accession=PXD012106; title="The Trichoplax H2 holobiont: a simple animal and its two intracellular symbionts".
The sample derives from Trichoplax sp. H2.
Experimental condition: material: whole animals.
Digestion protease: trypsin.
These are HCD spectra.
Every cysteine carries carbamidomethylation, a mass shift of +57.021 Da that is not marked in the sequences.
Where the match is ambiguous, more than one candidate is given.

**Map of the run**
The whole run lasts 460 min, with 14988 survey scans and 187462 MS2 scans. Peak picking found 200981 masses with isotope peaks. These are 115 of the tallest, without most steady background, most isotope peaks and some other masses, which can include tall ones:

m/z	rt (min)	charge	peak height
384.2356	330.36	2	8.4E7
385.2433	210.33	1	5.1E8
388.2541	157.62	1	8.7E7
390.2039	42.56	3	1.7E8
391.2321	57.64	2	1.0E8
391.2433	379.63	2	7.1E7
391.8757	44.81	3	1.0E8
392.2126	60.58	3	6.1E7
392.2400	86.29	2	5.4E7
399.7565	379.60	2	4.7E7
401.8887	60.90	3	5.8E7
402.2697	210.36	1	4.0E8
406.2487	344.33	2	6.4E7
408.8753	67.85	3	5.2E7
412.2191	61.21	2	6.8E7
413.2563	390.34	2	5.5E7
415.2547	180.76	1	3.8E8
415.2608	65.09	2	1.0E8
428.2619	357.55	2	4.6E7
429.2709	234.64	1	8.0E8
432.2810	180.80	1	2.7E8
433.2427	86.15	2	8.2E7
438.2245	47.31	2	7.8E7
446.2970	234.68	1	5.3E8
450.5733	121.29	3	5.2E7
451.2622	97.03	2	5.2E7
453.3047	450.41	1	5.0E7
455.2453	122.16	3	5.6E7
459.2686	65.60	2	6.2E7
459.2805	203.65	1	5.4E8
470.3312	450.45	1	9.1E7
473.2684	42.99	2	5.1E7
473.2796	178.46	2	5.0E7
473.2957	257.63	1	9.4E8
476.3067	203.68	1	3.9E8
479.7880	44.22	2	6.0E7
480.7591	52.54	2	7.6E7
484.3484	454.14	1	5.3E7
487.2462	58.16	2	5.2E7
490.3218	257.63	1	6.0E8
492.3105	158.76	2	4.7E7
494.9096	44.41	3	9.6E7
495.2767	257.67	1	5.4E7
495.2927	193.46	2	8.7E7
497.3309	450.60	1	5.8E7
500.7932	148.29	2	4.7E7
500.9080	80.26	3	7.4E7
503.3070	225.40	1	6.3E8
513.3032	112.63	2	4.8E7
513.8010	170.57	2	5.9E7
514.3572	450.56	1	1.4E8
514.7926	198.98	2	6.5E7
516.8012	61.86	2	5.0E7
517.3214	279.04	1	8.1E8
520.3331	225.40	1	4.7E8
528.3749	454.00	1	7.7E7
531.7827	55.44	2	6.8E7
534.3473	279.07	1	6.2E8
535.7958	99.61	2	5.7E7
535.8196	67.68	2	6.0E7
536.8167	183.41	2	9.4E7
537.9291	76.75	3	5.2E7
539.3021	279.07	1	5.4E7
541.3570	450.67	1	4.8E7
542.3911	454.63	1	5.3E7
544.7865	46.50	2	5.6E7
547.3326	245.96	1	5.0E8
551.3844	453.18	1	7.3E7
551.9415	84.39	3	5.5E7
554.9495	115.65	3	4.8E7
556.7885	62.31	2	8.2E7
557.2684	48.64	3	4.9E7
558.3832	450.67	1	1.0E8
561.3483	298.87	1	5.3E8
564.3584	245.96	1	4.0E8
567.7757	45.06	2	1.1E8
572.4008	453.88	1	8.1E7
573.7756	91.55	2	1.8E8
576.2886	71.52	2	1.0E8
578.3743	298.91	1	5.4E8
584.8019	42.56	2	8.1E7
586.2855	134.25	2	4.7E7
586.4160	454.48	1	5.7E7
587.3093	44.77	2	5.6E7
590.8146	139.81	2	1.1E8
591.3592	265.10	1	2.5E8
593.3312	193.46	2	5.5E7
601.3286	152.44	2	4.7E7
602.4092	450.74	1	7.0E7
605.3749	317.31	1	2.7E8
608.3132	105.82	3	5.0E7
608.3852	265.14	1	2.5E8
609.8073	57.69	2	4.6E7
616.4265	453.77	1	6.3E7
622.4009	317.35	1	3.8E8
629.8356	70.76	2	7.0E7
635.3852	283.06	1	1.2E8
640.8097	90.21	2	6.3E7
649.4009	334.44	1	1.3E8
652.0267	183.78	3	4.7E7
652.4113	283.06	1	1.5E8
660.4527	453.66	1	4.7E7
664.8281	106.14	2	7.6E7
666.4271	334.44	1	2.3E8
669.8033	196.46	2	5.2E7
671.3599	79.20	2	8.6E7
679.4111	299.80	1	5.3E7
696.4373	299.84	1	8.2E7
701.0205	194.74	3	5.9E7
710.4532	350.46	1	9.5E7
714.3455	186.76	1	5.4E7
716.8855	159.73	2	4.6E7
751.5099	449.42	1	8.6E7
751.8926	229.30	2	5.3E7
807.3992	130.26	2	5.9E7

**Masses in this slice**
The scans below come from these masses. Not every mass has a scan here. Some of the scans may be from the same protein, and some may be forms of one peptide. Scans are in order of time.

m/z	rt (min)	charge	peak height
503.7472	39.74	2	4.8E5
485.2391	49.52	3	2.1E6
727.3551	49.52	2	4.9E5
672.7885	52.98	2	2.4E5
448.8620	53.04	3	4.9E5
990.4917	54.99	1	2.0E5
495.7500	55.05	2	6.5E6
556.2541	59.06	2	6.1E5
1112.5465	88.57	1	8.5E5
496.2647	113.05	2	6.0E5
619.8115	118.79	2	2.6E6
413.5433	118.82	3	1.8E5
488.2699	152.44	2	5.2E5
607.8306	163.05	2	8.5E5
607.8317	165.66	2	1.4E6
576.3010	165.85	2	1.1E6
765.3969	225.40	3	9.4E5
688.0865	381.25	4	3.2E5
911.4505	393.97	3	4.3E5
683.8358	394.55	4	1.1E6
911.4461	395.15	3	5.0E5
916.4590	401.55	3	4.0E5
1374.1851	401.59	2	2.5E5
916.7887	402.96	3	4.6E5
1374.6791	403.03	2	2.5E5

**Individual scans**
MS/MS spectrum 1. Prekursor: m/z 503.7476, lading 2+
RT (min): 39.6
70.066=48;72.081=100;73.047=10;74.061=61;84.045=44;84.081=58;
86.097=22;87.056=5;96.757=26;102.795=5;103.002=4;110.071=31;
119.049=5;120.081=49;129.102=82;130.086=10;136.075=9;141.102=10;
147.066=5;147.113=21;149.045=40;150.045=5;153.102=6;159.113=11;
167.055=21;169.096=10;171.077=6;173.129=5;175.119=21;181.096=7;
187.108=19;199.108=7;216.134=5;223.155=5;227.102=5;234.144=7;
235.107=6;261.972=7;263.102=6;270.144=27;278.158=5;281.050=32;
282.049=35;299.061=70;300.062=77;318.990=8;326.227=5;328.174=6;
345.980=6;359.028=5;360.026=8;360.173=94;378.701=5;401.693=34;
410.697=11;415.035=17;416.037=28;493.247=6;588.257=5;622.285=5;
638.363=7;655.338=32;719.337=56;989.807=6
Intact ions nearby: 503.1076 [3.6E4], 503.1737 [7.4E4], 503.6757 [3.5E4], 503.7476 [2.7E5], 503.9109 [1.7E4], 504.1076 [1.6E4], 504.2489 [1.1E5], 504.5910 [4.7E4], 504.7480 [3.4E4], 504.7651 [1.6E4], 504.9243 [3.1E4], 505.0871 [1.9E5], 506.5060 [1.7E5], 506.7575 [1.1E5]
Peak annotations: 147.11 (y(1)), 493.25 (y(4)), 622.29 (y(5)), 719.34 (y(6)), 360.17 (y(6) 2+), 410.70 (y(7) 2+), 187.11 (b(2)), 129.10 (y(1)-H2O), 130.09 (y(1)-NH3), 655.34 (y(6)-CH4SO), 328.17 (y(6)-CH4SO 2+), 401.69 (y(7)-H2O 2+), 169.10 (b(2)-H2O), 270.14 (b(3)-H2O), 159.11 (a(2)), 70.07 (P immonium), 72.08 (V immonium), 74.06 (T immonium), 84.05 (E-H2O immonium), 84.08 (K-NH3 immonium)
Rank 1: VSTPEQM[+15.9949]AK
Posterior probability: 99%

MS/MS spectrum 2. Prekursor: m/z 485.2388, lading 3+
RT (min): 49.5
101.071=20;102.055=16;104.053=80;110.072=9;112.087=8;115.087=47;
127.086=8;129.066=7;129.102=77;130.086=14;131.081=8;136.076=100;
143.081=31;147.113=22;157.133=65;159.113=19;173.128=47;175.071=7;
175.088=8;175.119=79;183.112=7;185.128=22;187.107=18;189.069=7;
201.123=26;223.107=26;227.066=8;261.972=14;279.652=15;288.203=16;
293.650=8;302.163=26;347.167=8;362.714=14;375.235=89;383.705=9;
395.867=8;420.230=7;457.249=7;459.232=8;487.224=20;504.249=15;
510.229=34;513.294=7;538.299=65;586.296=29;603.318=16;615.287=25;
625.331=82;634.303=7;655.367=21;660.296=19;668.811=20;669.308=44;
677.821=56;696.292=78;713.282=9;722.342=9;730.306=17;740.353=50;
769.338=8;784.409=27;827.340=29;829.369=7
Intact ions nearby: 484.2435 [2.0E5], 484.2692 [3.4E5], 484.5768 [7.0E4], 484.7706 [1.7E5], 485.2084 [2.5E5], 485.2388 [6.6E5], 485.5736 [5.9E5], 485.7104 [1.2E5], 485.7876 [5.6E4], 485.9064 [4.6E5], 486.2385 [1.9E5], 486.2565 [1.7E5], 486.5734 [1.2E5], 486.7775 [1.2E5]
Peak annotations: 175.12 (y(1)), 288.20 (y(2)), 375.24 (y(3)), 538.30 (y(4)), 625.33 (y(5)), 740.35 (y(6)), 634.30 (y(10) 2+), 677.82 (y(11) 2+), 187.11 (b(2)), 457.25 (b(4)), 586.30 (b(5)), 293.65 (b(5) 2+), 722.34 (y(6)-H2O), 668.81 (y(11)-H2O 2+), 669.31 (y(11)-NH3 2+), 159.11 (a(2)), 173.13 (internal SI-CO), 183.11 (internal SI-H2O), 201.12 (internal SI), 487.22 (internal SRNE), 101.07 (Q immonium), 102.06 (E immonium), 112.09 (R-NH3 immonium), 136.08 (Y immonium)
Rank 1: VSRNEQDSYSIR
Posterior probability: 99%

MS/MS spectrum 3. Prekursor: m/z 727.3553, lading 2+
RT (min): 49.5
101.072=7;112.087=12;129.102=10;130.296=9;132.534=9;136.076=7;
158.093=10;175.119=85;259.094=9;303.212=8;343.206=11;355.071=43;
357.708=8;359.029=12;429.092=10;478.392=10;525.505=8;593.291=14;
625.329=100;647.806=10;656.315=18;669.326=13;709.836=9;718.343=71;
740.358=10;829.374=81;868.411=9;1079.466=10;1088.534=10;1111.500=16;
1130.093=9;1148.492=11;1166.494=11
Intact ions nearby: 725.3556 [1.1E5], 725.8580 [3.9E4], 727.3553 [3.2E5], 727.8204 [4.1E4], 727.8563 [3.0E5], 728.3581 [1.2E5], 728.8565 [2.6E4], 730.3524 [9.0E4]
Same neutral mass as scan 2, at another charge and at about the same time. Shared peaks include that scan's y(1), y(5) and y(6).
Peak annotations: 175.12 (y(1)), 625.33 (y(5)), 740.36 (y(6)), 868.41 (y(7)), 1111.50 (y(9)), 343.21 (b(3)), 829.37 (b(7)), 1079.47 (b(9)), 1166.49 (b(10)), 158.09 (y(1)-NH3), 1148.49 (b(10)-H2O), 718.34 (precursor-H2O 2+), 101.07 (Q immonium), 112.09 (R-NH3 immonium), 136.08 (Y immonium)
Rank 1: VSRNEQDSYSIR
Posterior probability: 99%

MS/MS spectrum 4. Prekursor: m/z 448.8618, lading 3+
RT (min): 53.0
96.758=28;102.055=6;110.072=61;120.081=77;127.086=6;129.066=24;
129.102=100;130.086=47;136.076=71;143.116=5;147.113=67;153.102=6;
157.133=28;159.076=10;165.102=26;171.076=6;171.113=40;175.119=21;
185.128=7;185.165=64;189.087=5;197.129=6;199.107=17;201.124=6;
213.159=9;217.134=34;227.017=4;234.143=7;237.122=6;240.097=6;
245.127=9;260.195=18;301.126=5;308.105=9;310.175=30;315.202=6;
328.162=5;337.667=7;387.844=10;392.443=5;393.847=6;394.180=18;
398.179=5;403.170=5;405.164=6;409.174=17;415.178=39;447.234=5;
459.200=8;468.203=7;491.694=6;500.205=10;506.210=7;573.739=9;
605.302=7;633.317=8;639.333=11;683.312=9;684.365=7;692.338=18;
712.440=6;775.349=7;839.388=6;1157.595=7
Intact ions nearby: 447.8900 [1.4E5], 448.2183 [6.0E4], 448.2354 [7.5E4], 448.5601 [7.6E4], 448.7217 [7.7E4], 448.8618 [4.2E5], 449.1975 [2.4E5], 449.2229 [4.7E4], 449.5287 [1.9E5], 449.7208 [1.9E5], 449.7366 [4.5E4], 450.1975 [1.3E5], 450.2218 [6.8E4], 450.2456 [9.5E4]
Peak annotations: 147.11 (y(1)), 310.18 (y(2)), 447.23 (y(3)), 605.30 (y(5)), 692.34 (y(6)), 500.21 (y(8) 2+), 573.74 (y(9) 2+), 415.18 (y(10) 3+), 199.11 (b(2)), 506.21 (b(4)), 129.10 (y(1)-H2O), 130.09 (y(1)-NH3), 337.67 (y(6)-H2O 2+), 468.20 (y(8)-CH4SO 2+), 491.69 (y(8)-NH3 2+), 328.16 (b(3)-H2O), 171.11 (a(2)), 159.08 (internal GT), 217.13 (internal PF-CO), 245.13 (internal PF), 308.11 (internal FC), 459.20 (internal GTHY), 110.07 (H immonium), 120.08 (F immonium), 136.08 (Y immonium)
Rank 1: TPFCM[+15.9949]SGTHYK
Posterior probability: 99%

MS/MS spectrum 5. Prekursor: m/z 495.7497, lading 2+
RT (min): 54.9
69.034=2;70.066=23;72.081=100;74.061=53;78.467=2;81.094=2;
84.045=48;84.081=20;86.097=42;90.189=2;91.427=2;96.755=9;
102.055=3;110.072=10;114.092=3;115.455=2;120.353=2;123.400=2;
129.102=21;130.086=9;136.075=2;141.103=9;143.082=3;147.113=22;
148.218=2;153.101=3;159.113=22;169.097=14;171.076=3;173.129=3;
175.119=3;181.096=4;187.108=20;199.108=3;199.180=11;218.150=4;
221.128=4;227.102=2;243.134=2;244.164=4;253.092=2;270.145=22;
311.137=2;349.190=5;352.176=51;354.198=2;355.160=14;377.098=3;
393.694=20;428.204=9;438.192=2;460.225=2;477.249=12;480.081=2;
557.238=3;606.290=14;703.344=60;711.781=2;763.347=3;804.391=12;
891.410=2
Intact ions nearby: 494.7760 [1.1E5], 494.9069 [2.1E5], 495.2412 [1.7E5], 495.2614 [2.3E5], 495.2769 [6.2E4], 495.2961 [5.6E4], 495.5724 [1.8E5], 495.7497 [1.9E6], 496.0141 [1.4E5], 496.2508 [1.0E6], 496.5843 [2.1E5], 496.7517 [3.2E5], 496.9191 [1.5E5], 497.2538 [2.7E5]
Relative to scan 1, this peptide measures about 16.00 Da lighter. The peaks in common include that scan's b(2) and y(1). Moved by the same mass, divided by the ion's charge: scan 1's y(4) to 477.25, y(5) to 606.29, y(6) to 703.34, y(6) 2+ to 352.18.
Peak annotations: 147.11 (y(1)), 218.15 (y(2)), 349.19 (y(3)), 477.25 (y(4)), 606.29 (y(5)), 703.34 (y(6)), 352.18 (y(6) 2+), 804.39 (y(7)), 187.11 (b(2)), 129.10 (y(1)-H2O), 130.09 (y(1)-NH3), 460.23 (y(4)-NH3), 393.69 (y(7)-H2O 2+), 169.10 (b(2)-H2O), 270.15 (b(3)-H2O), 159.11 (a(2)), 181.10 (internal TP-H2O), 199.11 (internal TP), 227.10 (internal PE), 355.16 (internal PEQ), 557.24 (internal PEQMA), 70.07 (P immonium), 72.08 (V immonium), 74.06 (T immonium), 84.05 (E-H2O immonium), 84.08 (K-NH3 immonium), 102.06 (E immonium)
Rank 1: VSTPEQMAK
Posterior probability: 99%

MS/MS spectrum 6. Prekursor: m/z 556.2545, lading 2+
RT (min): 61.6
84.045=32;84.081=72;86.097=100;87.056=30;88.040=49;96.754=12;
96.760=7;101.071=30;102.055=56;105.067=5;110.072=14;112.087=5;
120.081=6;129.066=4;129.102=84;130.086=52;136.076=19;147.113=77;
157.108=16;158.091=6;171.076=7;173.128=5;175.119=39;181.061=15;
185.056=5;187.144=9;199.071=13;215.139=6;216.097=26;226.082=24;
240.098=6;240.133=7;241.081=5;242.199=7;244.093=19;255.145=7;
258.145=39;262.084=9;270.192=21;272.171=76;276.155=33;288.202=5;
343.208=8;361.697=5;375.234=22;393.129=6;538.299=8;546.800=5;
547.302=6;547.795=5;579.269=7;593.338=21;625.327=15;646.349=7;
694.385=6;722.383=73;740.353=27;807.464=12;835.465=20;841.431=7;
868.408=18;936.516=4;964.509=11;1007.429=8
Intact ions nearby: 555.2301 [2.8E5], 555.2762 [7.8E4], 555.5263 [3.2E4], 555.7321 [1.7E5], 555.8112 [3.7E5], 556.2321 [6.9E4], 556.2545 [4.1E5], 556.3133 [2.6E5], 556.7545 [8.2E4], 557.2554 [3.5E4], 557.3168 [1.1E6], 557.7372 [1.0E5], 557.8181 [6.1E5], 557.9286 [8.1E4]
Against scan 2, the neutral mass is about 342.20 Da lighter. Shared peaks include that scan's y(1), y(2), y(3), y(4), y(5) and y(6). Moved by the same mass: scan 2's b(5) to 244.09 (b(2) here).
Peak annotations: 175.12 (y(1)), 288.20 (y(2)), 375.23 (y(3)), 538.30 (y(4)), 625.33 (y(5)), 740.35 (y(6)), 868.41 (y(7)), 244.09 (b(2)), 157.11 (y(1)-H2O), 158.09 (y(1)-NH3), 270.19 (y(2)-H2O), 226.08 (b(2)-H2O), 87.06 (a(1)), 216.10 (a(2)), 84.05 (E-H2O immonium), 86.10 (L/I immonium), 88.04 (D immonium), 101.07 (Q immonium), 102.06 (E immonium), 112.09 (R-NH3 immonium), 136.08 (Y immonium)
Rank 1: NEQDSYSIR
Posterior probability: 99%

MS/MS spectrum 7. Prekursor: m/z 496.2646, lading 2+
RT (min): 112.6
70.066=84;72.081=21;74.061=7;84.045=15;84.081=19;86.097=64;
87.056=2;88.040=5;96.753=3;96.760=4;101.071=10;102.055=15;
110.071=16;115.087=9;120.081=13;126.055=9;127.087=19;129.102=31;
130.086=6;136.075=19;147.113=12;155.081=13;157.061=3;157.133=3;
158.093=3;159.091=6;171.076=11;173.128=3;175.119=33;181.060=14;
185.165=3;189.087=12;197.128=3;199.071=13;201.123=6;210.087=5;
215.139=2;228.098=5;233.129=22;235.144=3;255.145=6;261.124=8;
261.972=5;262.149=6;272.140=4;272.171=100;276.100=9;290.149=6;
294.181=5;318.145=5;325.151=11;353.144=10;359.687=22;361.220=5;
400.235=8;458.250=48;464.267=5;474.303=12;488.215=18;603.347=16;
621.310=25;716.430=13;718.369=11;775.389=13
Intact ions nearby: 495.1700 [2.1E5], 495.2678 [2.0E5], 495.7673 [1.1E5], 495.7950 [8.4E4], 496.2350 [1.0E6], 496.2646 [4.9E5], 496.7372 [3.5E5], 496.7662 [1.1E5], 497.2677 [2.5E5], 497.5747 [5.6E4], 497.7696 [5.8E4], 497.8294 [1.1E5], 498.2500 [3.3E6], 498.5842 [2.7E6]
Peak annotations: 175.12 (y(1)), 262.15 (y(2)), 361.22 (y(3)), 474.30 (y(4)), 603.35 (y(5)), 716.43 (y(6)), 276.10 (b(3)), 158.09 (y(1)-NH3), 101.07 (a(2)), 464.27 (precursor-CH4SO 2+), 72.08 (V immonium), 84.05 (E-H2O immonium), 86.10 (L/I immonium), 102.06 (E immonium)
Rank 1: GAM[+15.9949]IELVSR
Posterior probability: 99%

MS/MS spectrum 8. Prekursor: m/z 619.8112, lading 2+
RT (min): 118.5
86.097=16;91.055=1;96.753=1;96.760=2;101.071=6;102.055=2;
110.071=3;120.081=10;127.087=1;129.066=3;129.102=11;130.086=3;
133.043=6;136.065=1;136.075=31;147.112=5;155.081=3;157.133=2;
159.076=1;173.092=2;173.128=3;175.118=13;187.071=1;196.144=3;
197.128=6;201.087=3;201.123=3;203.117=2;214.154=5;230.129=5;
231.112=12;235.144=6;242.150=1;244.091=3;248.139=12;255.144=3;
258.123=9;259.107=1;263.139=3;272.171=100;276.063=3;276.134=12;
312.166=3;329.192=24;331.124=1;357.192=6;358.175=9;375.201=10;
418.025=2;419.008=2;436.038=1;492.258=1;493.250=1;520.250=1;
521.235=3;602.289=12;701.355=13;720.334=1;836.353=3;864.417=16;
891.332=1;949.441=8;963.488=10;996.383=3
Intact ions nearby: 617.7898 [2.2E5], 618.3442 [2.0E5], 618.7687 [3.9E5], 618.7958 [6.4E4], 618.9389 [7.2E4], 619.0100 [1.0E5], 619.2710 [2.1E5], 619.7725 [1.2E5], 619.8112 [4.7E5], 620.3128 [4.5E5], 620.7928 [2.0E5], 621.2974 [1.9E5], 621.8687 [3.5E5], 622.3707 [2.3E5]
Peak annotations: 175.12 (y(1)), 272.17 (y(2)), 602.29 (y(5)), 701.36 (y(6)), 864.42 (y(7)), 963.49 (y(8)), 276.13 (b(2)), 375.20 (b(3)), 255.14 (y(2)-NH3), 258.12 (b(2)-H2O), 259.11 (b(2)-NH3), 357.19 (b(3)-H2O), 358.18 (b(3)-NH3), 520.25 (b(4)-H2O), 521.24 (b(4)-NH3), 949.44 (b(8)-H2O), 101.07 (a(1)), 248.14 (a(2)), 235.14 (internal VY-CO), 244.09 (internal QD), 263.14 (internal VY), 331.12 (internal SQD), 120.08 (F immonium), 136.08 (Y immonium)
Rank 1: QFVYVSQDPR
Posterior probability: 99%

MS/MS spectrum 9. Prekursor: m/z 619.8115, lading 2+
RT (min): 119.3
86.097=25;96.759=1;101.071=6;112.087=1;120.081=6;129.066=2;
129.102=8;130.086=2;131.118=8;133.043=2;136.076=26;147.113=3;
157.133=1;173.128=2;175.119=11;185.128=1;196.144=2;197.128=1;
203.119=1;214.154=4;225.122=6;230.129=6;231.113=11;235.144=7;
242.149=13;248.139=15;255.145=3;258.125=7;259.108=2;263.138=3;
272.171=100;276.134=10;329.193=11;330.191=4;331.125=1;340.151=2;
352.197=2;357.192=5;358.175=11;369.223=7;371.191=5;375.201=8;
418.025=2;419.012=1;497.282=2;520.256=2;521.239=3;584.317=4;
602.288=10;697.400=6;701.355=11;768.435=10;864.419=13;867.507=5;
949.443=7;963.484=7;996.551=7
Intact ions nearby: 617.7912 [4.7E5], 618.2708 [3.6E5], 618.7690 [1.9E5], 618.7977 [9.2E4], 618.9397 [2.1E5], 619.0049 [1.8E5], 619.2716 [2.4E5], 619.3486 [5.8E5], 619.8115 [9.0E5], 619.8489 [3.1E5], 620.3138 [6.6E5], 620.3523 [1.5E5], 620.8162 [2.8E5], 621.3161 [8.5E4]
The same precursor as scan 8. Shared peaks include scan 8's b(2), b(3), y(1), y(2), y(5), y(6), y(7) and y(8).
Peak annotations: 175.12 (y(1)), 272.17 (y(2)), 602.29 (y(5)), 701.36 (y(6)), 864.42 (y(7)), 963.48 (y(8)), 276.13 (b(2)), 375.20 (b(3)), 255.15 (y(2)-NH3), 258.13 (b(2)-H2O), 259.11 (b(2)-NH3), 357.19 (b(3)-H2O), 358.18 (b(3)-NH3), 520.26 (b(4)-H2O), 521.24 (b(4)-NH3), 949.44 (b(8)-H2O), 101.07 (a(1)), 248.14 (a(2)), 235.14 (internal VY-CO), 263.14 (internal VY), 331.13 (internal SQD), 112.09 (R-NH3 immonium), 120.08 (F immonium), 136.08 (Y immonium)
Rank 1: QFVYVSQDPR
Posterior probability: 99%
Further peaks fit a co-eluting peptide: LQEVALSQPPR [z=2] - 242.15 (b(2)), 369.22 (y(3)), 371.19 (b(3)), 497.28 (y(4)), 584.32 (y(5)), 697.40 (y(6)), 768.44 (y(7)), 867.51 (y(8)), 996.55 (y(9))

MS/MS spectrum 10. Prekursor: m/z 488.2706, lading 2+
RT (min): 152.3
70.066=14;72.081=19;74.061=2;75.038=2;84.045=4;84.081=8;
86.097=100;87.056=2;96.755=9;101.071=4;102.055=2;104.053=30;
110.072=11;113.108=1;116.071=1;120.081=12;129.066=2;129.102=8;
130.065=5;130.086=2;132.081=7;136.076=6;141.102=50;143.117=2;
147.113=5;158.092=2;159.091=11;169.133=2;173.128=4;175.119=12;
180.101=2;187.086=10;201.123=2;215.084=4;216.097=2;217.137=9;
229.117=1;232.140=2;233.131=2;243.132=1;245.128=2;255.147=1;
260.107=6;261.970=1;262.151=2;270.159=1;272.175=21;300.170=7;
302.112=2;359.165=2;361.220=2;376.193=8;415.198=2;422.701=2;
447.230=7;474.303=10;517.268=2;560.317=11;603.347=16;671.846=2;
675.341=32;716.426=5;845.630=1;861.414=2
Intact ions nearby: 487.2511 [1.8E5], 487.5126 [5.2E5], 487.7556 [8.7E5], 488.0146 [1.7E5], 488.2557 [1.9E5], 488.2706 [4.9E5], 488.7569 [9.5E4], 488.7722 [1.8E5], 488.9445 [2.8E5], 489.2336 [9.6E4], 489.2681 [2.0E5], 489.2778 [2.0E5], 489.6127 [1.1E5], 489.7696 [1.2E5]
Relative to scan 7, the neutral mass is about 15.99 Da lighter. Shared peaks include that scan's y(1), y(2), y(3), y(4), y(5) and y(6). Moved by the same mass: that scan's b(3) to 260.11.
Peak annotations: 175.12 (y(1)), 262.15 (y(2)), 361.22 (y(3)), 474.30 (y(4)), 603.35 (y(5)), 716.43 (y(6)), 129.07 (b(2)), 260.11 (b(3)), 158.09 (y(1)-NH3), 245.13 (y(2)-NH3), 101.07 (a(2)), 243.13 (internal IE), 72.08 (V immonium), 84.05 (E-H2O immonium), 86.10 (L/I immonium), 102.06 (E immonium), 104.05 (M immonium)
Rank 1: GAMIELVSR
Posterior probability: 99%
Further peaks fit a co-eluting peptide: LWDLNTGR [z=2] - 232.14 (y(2)), 300.17 (b(2)), 415.20 (b(3)), 447.23 (y(4)), 560.32 (y(5)), 675.34 (y(6))

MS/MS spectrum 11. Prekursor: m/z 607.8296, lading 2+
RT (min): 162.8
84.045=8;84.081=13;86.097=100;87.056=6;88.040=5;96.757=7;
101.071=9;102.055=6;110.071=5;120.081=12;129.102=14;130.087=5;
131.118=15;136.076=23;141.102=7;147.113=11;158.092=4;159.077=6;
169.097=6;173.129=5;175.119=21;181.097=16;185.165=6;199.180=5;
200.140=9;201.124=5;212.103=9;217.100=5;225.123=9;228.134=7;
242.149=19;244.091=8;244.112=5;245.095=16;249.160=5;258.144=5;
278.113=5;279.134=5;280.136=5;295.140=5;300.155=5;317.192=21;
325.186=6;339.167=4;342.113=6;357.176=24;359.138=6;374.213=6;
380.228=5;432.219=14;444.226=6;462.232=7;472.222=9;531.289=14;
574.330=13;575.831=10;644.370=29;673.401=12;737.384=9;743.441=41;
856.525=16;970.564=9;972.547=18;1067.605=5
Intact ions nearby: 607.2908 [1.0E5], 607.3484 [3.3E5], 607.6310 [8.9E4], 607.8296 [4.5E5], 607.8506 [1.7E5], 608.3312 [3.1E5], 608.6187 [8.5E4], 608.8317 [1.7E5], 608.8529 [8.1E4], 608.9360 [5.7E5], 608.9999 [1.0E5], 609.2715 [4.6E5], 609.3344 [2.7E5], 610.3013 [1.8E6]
Peak annotations: 175.12 (y(1)), 317.19 (y(3)), 432.22 (y(4)), 531.29 (y(5)), 644.37 (y(6)), 743.44 (y(7)), 856.53 (y(8)), 970.56 (y(9)), 245.10 (b(2)), 359.14 (b(3)), 472.22 (b(4)), 158.09 (y(1)-NH3), 181.10 (b(2)-CH4SO), 295.14 (b(3)-CH4SO), 342.11 (b(3)-NH3), 217.10 (a(2)), 444.23 (a(4)), 575.83 (precursor-CH4SO 2+), 200.14 (internal NI-CO), 212.10 (internal PN), 228.13 (internal NI), 325.19 (internal PNI), 86.10 (L/I immonium), 87.06 (N immonium), 88.04 (D immonium)
Rank 1: M[+15.9949]PNIVLVDAAR
Posterior probability: 99%
Further peaks fit a co-eluting peptide: LQDLAVSIAQR [z=2] - 242.15 (b(2)), 357.18 (b(3)), 374.21 (y(3)), 574.33 (y(5)), 673.40 (y(6)), 972.55 (y(9))

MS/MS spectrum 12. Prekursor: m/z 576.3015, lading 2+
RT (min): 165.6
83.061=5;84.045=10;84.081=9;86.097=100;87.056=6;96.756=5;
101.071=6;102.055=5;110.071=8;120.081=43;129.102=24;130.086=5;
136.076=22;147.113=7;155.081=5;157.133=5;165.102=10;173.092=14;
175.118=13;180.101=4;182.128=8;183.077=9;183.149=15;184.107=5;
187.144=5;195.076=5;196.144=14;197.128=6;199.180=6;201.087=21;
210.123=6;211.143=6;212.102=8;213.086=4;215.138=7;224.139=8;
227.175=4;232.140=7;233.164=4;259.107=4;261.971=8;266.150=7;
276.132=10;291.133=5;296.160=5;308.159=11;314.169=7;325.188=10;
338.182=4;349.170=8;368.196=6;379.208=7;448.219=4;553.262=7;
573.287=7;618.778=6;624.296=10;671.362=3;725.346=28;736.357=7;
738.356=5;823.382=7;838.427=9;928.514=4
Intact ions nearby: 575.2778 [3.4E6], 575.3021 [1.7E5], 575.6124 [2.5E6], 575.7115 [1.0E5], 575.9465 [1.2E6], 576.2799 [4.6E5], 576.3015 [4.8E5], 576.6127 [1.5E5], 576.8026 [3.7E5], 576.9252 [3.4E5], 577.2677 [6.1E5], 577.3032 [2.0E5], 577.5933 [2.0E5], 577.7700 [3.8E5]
Peak annotations: 147.11 (y(1)), 349.17 (y(3)), 553.26 (y(5)), 624.30 (y(6)), 725.35 (y(7)), 838.43 (y(8)), 201.09 (b(2)), 314.17 (b(3)), 129.10 (y(1)-H2O), 130.09 (y(1)-NH3), 183.08 (b(2)-H2O), 296.16 (b(3)-H2O), 102.06 (a(1)), 173.09 (a(2)), 187.14 (internal LT-CO), 197.13 (internal LT-H2O), 199.18 (internal LL-CO), 215.14 (internal LT), 227.18 (internal LL), 276.13 (internal AGF), 84.05 (E-H2O immonium), 84.08 (K-NH3 immonium), 86.10 (L/I immonium), 120.08 (F immonium)
Rank 1: EALLTAGFSDK
Posterior probability: 99%
Further peaks fit a co-eluting peptide: NPIFQETASYGHFGR [z=3] - 175.12 (y(1)), 212.10 (b(2)), 232.14 (y(2)), 325.19 (b(3)), 379.21 (y(3)), 573.29 (y(5)), 823.38 (y(7))

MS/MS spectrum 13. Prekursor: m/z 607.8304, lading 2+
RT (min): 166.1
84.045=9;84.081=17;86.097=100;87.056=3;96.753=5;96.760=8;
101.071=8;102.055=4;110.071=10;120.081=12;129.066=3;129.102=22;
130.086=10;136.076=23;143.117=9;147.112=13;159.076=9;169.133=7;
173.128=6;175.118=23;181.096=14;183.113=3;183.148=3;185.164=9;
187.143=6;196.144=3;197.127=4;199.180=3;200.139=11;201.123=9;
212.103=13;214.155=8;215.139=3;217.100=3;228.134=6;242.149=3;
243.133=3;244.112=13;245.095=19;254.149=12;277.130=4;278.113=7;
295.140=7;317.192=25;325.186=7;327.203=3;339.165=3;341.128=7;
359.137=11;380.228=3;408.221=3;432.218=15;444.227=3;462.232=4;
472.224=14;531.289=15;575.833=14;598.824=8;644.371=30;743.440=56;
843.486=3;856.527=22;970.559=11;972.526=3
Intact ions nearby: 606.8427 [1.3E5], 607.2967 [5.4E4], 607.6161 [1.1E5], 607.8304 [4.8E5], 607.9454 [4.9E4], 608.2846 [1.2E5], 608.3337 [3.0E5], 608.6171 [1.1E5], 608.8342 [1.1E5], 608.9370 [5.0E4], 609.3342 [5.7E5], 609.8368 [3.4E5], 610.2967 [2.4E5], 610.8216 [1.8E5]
Same precursor as scan 11, but 3 min later. Shared peaks include scan 11's y(1), y(3), y(4), y(5), y(6), y(7), y(8) and y(9).
Peak annotations: 175.12 (y(1)), 317.19 (y(3)), 432.22 (y(4)), 531.29 (y(5)), 644.37 (y(6)), 743.44 (y(7)), 856.53 (y(8)), 970.56 (y(9)), 245.10 (b(2)), 359.14 (b(3)), 472.22 (b(4)), 181.10 (b(2)-CH4SO), 295.14 (b(3)-CH4SO), 341.13 (b(3)-H2O), 408.22 (b(4)-CH4SO), 217.10 (a(2)), 444.23 (a(4)), 575.83 (precursor-CH4SO 2+), 598.82 (precursor-H2O 2+), 200.14 (internal NI-CO), 212.10 (internal PN), 228.13 (internal NI), 325.19 (internal PNI), 327.20 (internal NIV), 86.10 (L/I immonium), 87.06 (N immonium)
Rank 1: M[+15.9949]PNIVLVDAAR
Posterior probability: 99%

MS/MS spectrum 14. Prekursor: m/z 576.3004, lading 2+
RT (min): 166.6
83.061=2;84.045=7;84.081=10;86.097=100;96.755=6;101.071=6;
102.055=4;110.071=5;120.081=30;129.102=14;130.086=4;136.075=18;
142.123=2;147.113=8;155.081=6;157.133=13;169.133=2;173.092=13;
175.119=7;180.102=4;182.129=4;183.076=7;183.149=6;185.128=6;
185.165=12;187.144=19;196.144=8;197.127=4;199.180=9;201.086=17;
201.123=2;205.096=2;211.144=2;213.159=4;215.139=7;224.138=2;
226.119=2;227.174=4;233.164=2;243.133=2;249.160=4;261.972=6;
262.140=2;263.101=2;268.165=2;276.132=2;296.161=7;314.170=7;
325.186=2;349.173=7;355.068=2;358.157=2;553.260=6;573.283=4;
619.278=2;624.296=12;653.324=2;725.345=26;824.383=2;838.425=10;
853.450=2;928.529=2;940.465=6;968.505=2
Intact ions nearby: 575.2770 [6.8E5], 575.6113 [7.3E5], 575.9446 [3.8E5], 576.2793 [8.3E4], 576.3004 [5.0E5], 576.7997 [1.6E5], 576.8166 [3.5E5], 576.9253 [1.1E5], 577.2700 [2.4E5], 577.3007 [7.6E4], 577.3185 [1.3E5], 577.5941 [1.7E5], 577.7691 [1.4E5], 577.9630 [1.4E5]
The same precursor as scan 12. Shared peaks include that scan's b(2), b(3), y(1), y(3), y(5), y(6), y(7) and y(8).
Peak annotations: 147.11 (y(1)), 262.14 (y(2)), 349.17 (y(3)), 553.26 (y(5)), 624.30 (y(6)), 725.35 (y(7)), 838.43 (y(8)), 201.09 (b(2)), 314.17 (b(3)), 129.10 (y(1)-H2O), 130.09 (y(1)-NH3), 183.08 (b(2)-H2O), 296.16 (b(3)-H2O), 102.06 (a(1)), 173.09 (a(2)), 157.13 (internal AL-CO), 185.13 (internal AL), 187.14 (internal LT-CO), 197.13 (internal LT-H2O), 199.18 (internal LL-CO), 205.10 (internal GF), 215.14 (internal LT), 227.17 (internal LL), 276.13 (internal AGF), 84.05 (E-H2O immonium), 84.08 (K-NH3 immonium), 86.10 (L/I immonium), 120.08 (F immonium)
Rank 1: EALLTAGFSDK
Posterior probability: 99%

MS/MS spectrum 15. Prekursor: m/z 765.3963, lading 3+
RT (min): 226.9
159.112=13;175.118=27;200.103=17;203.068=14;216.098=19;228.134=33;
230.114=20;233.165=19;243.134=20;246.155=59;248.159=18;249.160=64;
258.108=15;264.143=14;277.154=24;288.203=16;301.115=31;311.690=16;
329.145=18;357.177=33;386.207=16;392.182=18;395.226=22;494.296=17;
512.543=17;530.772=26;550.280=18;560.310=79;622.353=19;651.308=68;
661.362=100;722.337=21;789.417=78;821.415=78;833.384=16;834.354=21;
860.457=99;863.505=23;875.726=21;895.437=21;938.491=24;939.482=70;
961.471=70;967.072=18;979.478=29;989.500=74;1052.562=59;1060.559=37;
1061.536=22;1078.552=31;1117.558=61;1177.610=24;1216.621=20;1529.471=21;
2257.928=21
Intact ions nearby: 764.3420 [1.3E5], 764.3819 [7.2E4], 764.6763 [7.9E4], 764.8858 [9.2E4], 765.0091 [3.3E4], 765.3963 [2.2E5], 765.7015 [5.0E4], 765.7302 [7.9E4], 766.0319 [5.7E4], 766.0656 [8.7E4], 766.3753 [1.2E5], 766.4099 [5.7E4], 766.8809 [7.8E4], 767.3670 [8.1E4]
Peak annotations: 175.12 (y(1)), 246.16 (y(2)), 560.31 (y(5)), 661.36 (y(6)), 789.42 (y(7)), 860.46 (y(8)), 989.50 (y(9)), 1117.56 (y(10)), 1216.62 (y(11)), 651.31 (b(6)), 722.34 (b(7)), 821.42 (b(8)), 979.48 (b(10)), 1078.55 (b(11)), 1177.61 (b(12)), 386.21 (y(7)-H2O 2+), 550.28 (y(10)-H2O 2+), 961.47 (b(10)-H2O), 1060.56 (b(11)-H2O), 530.77 (b(11)-H2O 2+), 200.10 (internal AQ), 228.13 (internal VQ), 230.11 (internal QT), 258.11 (internal QE), 329.15 (internal QEA), 357.18 (internal VQE)
Rank 1: DALDHVAVGTVVQEAQTSNIAR
Posterior probability: 99%

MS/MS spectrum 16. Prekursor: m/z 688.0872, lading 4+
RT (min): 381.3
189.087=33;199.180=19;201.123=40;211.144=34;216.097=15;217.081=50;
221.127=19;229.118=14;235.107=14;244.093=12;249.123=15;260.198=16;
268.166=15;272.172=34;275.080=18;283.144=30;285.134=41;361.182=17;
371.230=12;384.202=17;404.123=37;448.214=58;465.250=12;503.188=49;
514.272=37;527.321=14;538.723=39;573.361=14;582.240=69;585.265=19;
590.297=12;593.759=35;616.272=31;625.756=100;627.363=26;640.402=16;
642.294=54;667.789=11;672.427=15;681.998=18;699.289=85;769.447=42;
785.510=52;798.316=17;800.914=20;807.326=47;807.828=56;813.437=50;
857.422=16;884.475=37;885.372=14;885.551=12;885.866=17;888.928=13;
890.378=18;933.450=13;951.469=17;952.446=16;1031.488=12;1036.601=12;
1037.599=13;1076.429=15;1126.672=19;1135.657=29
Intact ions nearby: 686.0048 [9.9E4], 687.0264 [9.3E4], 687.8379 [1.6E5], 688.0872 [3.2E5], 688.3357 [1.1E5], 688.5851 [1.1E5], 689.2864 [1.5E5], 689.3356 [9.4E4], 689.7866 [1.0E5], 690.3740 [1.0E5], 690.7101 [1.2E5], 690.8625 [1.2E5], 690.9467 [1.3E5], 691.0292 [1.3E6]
Peak annotations: 361.18 (y(3)), 448.21 (y(4)), 642.29 (y(6)), 890.38 (y(8)), 538.72 (y(10) 2+), 582.24 (y(11) 2+), 625.76 (y(12) 2+), 699.29 (y(13) 2+), 807.33 (y(15) 2+), 885.37 (y(17) 2+), 527.32 (b(5)), 640.40 (b(6)), 769.45 (b(7)), 1036.60 (b(10)), 216.10 (y(4)-NH3 2+), 593.76 (y(12)-CH4SO 2+), 798.32 (y(15)-H2O 2+), 268.17 (internal PLG), 807.83 (y(15) 2+ 13C), 885.87 (y(17) 2+ 13C), 1037.60 (b(10) 13C)
Rank 1: LKDIGLEPLGVSEFSSGETM[+15.9949]GHSADR as its M+1 isotope
Posterior probability: 99%

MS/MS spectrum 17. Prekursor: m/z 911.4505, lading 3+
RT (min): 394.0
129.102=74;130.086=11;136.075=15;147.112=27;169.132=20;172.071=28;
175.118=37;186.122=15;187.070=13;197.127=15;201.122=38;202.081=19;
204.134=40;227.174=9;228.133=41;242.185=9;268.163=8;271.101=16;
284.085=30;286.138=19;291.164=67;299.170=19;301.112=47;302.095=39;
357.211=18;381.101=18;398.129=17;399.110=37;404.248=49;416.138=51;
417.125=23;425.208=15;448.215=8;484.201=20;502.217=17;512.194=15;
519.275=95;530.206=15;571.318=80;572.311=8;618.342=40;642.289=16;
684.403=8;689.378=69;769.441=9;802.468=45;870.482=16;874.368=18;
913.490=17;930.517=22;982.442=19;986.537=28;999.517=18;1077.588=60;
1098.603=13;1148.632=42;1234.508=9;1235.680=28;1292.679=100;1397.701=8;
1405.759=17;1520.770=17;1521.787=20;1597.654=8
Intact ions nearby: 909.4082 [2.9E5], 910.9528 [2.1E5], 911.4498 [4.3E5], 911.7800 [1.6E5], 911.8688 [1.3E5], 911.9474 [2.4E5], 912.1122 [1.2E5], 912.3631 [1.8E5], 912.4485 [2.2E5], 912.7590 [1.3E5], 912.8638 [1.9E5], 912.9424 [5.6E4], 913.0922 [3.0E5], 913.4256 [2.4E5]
Peak annotations: 175.12 (y(1)), 448.22 (y(4)), 642.29 (y(6)), 874.37 (y(8)), 502.22 (y(9) 2+), 1234.51 (y(12)), 1597.65 (y(15)), 982.44 (y(19) 2+), 242.19 (b(2)), 357.21 (b(3)), 769.44 (b(7))
Rank 1: LKDIGLEPLGVSEFSSGETMGHSADR
Posterior probability: 90%

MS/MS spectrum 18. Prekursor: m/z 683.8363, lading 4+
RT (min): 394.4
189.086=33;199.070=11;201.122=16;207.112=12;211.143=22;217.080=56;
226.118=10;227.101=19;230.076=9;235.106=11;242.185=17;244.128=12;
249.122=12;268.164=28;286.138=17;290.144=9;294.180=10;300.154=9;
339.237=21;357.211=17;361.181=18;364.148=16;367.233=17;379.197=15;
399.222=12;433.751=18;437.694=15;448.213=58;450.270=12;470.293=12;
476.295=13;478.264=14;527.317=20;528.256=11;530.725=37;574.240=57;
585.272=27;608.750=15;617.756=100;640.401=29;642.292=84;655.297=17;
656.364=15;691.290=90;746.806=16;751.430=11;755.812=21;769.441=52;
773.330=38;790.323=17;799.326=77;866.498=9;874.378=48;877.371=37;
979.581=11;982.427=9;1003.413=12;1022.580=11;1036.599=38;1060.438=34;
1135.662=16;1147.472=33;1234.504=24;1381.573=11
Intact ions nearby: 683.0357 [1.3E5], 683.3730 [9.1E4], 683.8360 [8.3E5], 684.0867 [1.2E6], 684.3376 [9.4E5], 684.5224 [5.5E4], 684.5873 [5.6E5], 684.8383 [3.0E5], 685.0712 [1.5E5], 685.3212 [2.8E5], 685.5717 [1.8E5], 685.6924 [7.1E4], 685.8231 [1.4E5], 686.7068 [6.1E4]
Same neutral mass as scan 17, in a different charge state and at about the same time. Shared peaks include that scan's b(2), b(3), b(7), y(4), y(6), y(8) and y(12).
Peak annotations: 290.14 (y(2)), 361.18 (y(3)), 448.21 (y(4)), 585.27 (y(5)), 642.29 (y(6)), 773.33 (y(7)), 874.38 (y(8)), 437.69 (y(8) 2+), 1003.41 (y(9)), 1060.44 (y(10)), 530.73 (y(10) 2+), 1147.47 (y(11)), 574.24 (y(11) 2+), 1234.50 (y(12)), 617.76 (y(12) 2+), 1381.57 (y(13)), 691.29 (y(13) 2+), 755.81 (y(14) 2+), 799.33 (y(15) 2+), 877.37 (y(17) 2+), 655.30 (y(19) 3+), 242.19 (b(2)), 357.21 (b(3)), 470.29 (b(4)), 527.32 (b(5)), 640.40 (b(6)), 769.44 (b(7)), 866.50 (b(8)), 433.75 (b(8) 2+), 979.58 (b(9)), 1036.60 (b(10)), 1135.66 (b(11)), 608.75 (y(12)-H2O 2+), 746.81 (y(14)-H2O 2+), 790.32 (y(15)-H2O 2+), 751.43 (b(7)-H2O), 189.09 (internal SE-CO), 199.07 (internal SE-H2O), 207.11 (internal FS-CO), 211.14 (internal PL), 217.08 (internal SE), 227.10 (internal EP), 235.11 (internal FS), 244.13 (internal KD), 268.16 (internal PLG), 286.14 (internal DIG), 300.15 (internal GLE), 364.15 (internal SEF), 367.23 (internal PLGV), 399.22 (internal DIGL)
Rank 1: LKDIGLEPLGVSEFSSGETMGHSADR
Posterior probability: 99%

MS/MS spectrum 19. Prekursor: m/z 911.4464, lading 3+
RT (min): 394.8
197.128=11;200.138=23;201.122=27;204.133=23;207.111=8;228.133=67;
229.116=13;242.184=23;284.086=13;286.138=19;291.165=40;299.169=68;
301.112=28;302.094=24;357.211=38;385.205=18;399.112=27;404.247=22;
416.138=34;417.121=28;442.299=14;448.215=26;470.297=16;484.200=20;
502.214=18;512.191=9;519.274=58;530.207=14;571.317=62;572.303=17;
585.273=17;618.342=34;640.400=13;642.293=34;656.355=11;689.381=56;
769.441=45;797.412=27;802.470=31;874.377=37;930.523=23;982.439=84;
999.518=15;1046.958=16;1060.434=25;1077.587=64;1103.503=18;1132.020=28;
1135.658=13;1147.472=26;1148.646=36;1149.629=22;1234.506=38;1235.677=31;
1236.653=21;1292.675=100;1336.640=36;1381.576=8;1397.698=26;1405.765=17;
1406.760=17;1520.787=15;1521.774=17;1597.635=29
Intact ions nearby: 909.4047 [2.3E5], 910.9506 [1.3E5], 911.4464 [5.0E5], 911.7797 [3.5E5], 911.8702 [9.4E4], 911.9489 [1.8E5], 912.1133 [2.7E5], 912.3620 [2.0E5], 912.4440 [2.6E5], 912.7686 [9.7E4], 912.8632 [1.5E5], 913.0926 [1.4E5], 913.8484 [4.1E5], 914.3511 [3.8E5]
The same neutral mass as scan 18, in a different charge state and at about the same time. Recurring here: that scan's y(4), y(5), y(6), y(8), y(10), y(11), y(12) and y(13).
Peak annotations: 448.22 (y(4)), 585.27 (y(5)), 642.29 (y(6)), 874.38 (y(8)), 502.21 (y(9) 2+), 1060.43 (y(10)), 1147.47 (y(11)), 1234.51 (y(12)), 1381.58 (y(13)), 1597.64 (y(15)), 982.44 (y(19) 2+), 1046.96 (y(20) 2+), 1103.50 (y(21) 2+), 1132.02 (y(22) 2+), 242.18 (b(2)), 357.21 (b(3)), 470.30 (b(4)), 640.40 (b(6)), 769.44 (b(7)), 1135.66 (b(11)), 442.30 (a(4)), 286.14 (internal DIG)
Rank 1: LKDIGLEPLGVSEFSSGETMGHSADR
Posterior probability: 99%

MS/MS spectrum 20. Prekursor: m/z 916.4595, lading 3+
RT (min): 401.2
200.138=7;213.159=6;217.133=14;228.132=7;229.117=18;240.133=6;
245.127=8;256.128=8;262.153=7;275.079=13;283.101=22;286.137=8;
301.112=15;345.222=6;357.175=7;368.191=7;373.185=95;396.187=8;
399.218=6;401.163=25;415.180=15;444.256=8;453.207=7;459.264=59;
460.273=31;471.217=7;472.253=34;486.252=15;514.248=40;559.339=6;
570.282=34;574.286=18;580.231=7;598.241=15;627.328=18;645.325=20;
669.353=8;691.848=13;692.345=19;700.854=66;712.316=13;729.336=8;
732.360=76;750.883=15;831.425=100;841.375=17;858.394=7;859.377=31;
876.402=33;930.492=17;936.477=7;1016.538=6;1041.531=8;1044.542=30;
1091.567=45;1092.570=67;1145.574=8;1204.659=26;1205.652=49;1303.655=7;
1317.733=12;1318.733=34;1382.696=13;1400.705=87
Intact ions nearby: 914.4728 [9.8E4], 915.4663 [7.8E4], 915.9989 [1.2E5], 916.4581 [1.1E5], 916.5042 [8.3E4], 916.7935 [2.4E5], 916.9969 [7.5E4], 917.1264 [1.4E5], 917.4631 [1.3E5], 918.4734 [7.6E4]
Peak annotations: 345.22 (y(3)), 459.26 (y(4)), 574.29 (y(5)), 645.33 (y(6)), 732.36 (y(7)), 831.43 (y(8)), 930.49 (y(9)), 1044.54 (y(10)), 1145.57 (y(11)), 1303.66 (y(13)), 1400.71 (y(14)), 700.85 (y(14) 2+), 936.48 (y(18) 2+), 301.11 (b(3)), 729.34 (b(7)), 876.40 (b(8)), 1382.70 (y(14)-H2O), 691.85 (y(14)-H2O 2+), 692.35 (y(14)-NH3 2+), 283.10 (b(3)-H2O), 396.19 (b(4)-H2O), 598.24 (b(6)-H2O), 712.32 (b(7)-NH3), 858.39 (b(8)-H2O), 859.38 (b(8)-NH3), 200.14 (internal NL-CO), 217.13 (internal FP-CO), 228.13 (internal NL), 229.12 (internal DL), 245.13 (internal FP), 256.13 (internal PGT), 357.18 (internal PGTT), 373.19 (internal PFQ), 471.22 (internal PGTTN), 472.25 (internal PFQV), 570.28 (internal PGTTNV)
Rank 1: EGNLSDLFPFQVPGTTNVVSADNGIR
Posterior probability: 99%

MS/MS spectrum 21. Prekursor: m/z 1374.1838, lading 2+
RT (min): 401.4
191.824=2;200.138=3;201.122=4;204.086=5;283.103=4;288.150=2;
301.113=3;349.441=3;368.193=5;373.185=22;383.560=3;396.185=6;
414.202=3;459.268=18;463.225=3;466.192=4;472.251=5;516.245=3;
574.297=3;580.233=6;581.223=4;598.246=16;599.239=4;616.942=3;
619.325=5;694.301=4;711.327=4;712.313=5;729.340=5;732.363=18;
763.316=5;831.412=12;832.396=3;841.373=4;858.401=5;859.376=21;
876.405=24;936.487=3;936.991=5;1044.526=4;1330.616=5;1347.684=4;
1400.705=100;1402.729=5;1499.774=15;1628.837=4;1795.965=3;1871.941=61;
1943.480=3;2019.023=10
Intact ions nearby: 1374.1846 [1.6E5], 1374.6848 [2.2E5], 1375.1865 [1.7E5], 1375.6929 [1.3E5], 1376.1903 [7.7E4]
The same neutral mass as scan 20, in a different charge state and at about the same time. Recurring here: scan 20's b(7), b(8), y(4), y(5), y(7), y(10), y(14) and y(18) 2+.
Peak annotations: 459.27 (y(4)), 574.30 (y(5)), 732.36 (y(7)), 1044.53 (y(10)), 1400.71 (y(14)), 1499.77 (y(15)), 1871.94 (y(18)), 936.49 (y(18) 2+), 2019.02 (y(19)), 301.11 (b(3)), 414.20 (b(4)), 729.34 (b(7)), 876.41 (b(8)), 283.10 (b(3)-H2O), 396.19 (b(4)-H2O), 598.25 (b(6)-H2O), 599.24 (b(6)-NH3), 711.33 (b(7)-H2O), 712.31 (b(7)-NH3), 858.40 (b(8)-H2O), 859.38 (b(8)-NH3), 1330.62 (b(12)-NH3), 201.12 (internal LS), 373.19 (internal PFQ), 472.25 (internal PFQV), 936.99 (y(18) 2+ 13C)
Rank 1: EGNLSDLFPFQVPGTTNVVSADNGIR
Posterior probability: 90%

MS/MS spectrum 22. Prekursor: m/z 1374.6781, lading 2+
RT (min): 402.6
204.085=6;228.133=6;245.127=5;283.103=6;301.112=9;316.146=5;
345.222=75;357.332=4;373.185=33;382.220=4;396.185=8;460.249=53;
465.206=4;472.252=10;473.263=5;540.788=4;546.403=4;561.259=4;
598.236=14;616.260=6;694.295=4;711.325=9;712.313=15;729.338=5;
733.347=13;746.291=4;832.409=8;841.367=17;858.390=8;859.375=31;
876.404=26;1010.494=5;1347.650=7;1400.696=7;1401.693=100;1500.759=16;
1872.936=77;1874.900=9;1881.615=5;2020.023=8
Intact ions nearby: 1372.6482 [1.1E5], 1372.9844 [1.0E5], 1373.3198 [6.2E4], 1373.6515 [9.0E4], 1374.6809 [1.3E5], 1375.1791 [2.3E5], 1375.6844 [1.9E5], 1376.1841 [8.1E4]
Compared with scan 20, the neutral mass is about 0.98 Da heavier. The peaks in common include that scan's b(3), b(7), b(8) and y(3). Moved by the same mass: that scan's y(4) to 460.25, y(7) to 733.35, y(8) to 832.41, y(14) to 1401.69.
Peak annotations: 345.22 (y(3)), 460.25 (y(4)), 733.35 (y(7)), 832.41 (y(8)), 1401.69 (y(14)), 1500.76 (y(15)), 1872.94 (y(18)), 2020.02 (y(19)), 1010.49 (y(19) 2+), 301.11 (b(3)), 616.26 (b(6)), 729.34 (b(7)), 876.40 (b(8)), 1347.65 (b(12)), 283.10 (b(3)-H2O), 396.19 (b(4)-H2O), 598.24 (b(6)-H2O), 711.33 (b(7)-H2O), 712.31 (b(7)-NH3), 858.39 (b(8)-H2O), 859.38 (b(8)-NH3), 228.13 (internal NL), 245.13 (internal FP), 316.15 (internal LSD), 373.19 (internal PFQ), 472.25 (internal PFQV)
Rank 1: EGNLSDLFPFQVPGTTNVVSADN[+0.9840]GIR
Posterior probability: 90%

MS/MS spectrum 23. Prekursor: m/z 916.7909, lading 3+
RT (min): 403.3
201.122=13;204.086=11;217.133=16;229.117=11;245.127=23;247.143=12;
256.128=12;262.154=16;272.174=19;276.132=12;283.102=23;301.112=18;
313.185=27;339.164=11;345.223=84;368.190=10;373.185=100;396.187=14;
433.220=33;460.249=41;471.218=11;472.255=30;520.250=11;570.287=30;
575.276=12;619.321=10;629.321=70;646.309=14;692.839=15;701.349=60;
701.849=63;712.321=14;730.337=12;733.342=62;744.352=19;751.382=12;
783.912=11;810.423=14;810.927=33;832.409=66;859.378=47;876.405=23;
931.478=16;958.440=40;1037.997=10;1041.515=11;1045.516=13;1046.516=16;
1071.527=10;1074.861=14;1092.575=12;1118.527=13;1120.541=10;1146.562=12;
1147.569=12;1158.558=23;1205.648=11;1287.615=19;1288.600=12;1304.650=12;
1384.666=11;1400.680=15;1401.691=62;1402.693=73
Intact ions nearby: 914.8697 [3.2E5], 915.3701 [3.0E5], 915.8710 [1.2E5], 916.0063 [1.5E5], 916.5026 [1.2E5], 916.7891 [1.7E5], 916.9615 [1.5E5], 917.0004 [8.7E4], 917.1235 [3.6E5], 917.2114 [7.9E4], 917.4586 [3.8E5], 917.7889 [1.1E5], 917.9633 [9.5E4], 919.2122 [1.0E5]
The same neutral mass as scan 22, at another charge. Recurring here: scan 22's b(3), b(8), y(3), y(4), y(7), y(8) and y(14).
Peak annotations: 345.22 (y(3)), 460.25 (y(4)), 575.28 (y(5)), 646.31 (y(6)), 733.34 (y(7)), 832.41 (y(8)), 931.48 (y(9)), 1045.52 (y(10)), 1146.56 (y(11)), 1304.65 (y(13)), 1401.69 (y(14)), 701.35 (y(14) 2+), 301.11 (b(3)), 876.41 (b(8)), 1287.62 (y(13)-NH3), 1384.67 (y(14)-NH3), 692.84 (y(14)-NH3 2+), 283.10 (b(3)-H2O), 396.19 (b(4)-H2O), 859.38 (b(8)-NH3), 201.12 (internal LS), 217.13 (internal FP-CO), 229.12 (internal DL), 245.13 (internal FP), 256.13 (internal PGT), 276.13 (internal FQ), 313.19 (internal NVV), 373.19 (internal PFQ), 471.22 (internal PGTTN), 472.26 (internal PFQV), 520.25 (internal FPFQ), 570.29 (internal PGTTNV), 701.85 (y(14) 2+ 13C), 1046.52 (y(10) 13C), 1147.57 (y(11) 13C), 1402.69 (y(14) 13C)
Rank 1: EGNLSDLFPFQVPGTTNVVSADN[+0.9840]GIR
Posterior probability: 99%

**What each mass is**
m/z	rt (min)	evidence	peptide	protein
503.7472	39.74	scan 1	VSTPEQM[+15.9949]AK	acetyl-CoA C-acyltransferase (B3RSZ4)
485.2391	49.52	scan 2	VSRNEQDSYSIR	acetyl-CoA C-acyltransferase (B3RSZ4)
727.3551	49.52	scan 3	VSRNEQDSYSIR	acetyl-CoA C-acyltransferase (B3RSZ4)
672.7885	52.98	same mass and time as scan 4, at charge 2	TPFCM[+15.9949]SGTHYK	acetyl-CoA C-acyltransferase (B3RSZ4)
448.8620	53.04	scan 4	TPFCM[+15.9949]SGTHYK	acetyl-CoA C-acyltransferase (B3RSZ4)
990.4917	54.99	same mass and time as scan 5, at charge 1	VSTPEQMAK	acetyl-CoA C-acyltransferase (B3RSZ4)
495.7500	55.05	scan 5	VSTPEQMAK	acetyl-CoA C-acyltransferase (B3RSZ4)
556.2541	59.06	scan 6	NEQDSYSIR	acetyl-CoA C-acyltransferase (B3RSZ4)
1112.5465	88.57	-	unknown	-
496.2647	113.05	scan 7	GAM[+15.9949]IELVSR	acetyl-CoA C-acyltransferase (B3RSZ4)
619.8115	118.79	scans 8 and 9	QFVYVSQDPR	acetyl-CoA C-acyltransferase (B3RSZ4)
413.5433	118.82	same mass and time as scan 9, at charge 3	QFVYVSQDPR	acetyl-CoA C-acyltransferase (B3RSZ4)
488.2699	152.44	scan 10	GAMIELVSR	acetyl-CoA C-acyltransferase (B3RSZ4)
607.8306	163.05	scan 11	M[+15.9949]PNIVLVDAAR	acetyl-CoA C-acyltransferase (B3RSZ4)
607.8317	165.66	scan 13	M[+15.9949]PNIVLVDAAR	acetyl-CoA C-acyltransferase (B3RSZ4)
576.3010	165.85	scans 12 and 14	EALLTAGFSDK	acetyl-CoA C-acyltransferase (B3RSZ4)
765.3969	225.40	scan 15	DALDHVAVGTVVQEAQTSNIAR	acetyl-CoA C-acyltransferase (B3RSZ4)
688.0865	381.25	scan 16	LKDIGLEPLGVSEFSSGETM[+15.9949]GHSADR as its M+1 isotope	acetyl-CoA C-acyltransferase (B3RSZ4)
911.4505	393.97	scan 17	LKDIGLEPLGVSEFSSGETMGHSADR	acetyl-CoA C-acyltransferase (B3RSZ4)
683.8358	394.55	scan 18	LKDIGLEPLGVSEFSSGETMGHSADR	acetyl-CoA C-acyltransferase (B3RSZ4)
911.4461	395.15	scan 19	LKDIGLEPLGVSEFSSGETMGHSADR	acetyl-CoA C-acyltransferase (B3RSZ4)
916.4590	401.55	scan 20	EGNLSDLFPFQVPGTTNVVSADNGIR	acetyl-CoA C-acyltransferase (B3RSZ4)
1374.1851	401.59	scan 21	EGNLSDLFPFQVPGTTNVVSADNGIR	acetyl-CoA C-acyltransferase (B3RSZ4)
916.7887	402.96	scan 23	EGNLSDLFPFQVPGTTNVVSADN[+0.9840]GIR	acetyl-CoA C-acyltransferase (B3RSZ4)
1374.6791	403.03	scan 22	EGNLSDLFPFQVPGTTNVVSADN[+0.9840]GIR	acetyl-CoA C-acyltransferase (B3RSZ4)

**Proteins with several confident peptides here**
- Scans 1, 2, 3, 4, 5, 6, 7, 8, 9, 10, 11, 12, 13, 14, 15, 16, 17, 18, 19, 20, 21, 22 and 23: 11 peptides of acetyl-CoA C-acyltransferase (TRIADDRAFT_50073, B3RSZ4, Trichoplax adhaerens). These scans cover residues 1-22, 32-40, 46-78, 154-179, 186-197, 208-242 and 290-299 of its 426 residues.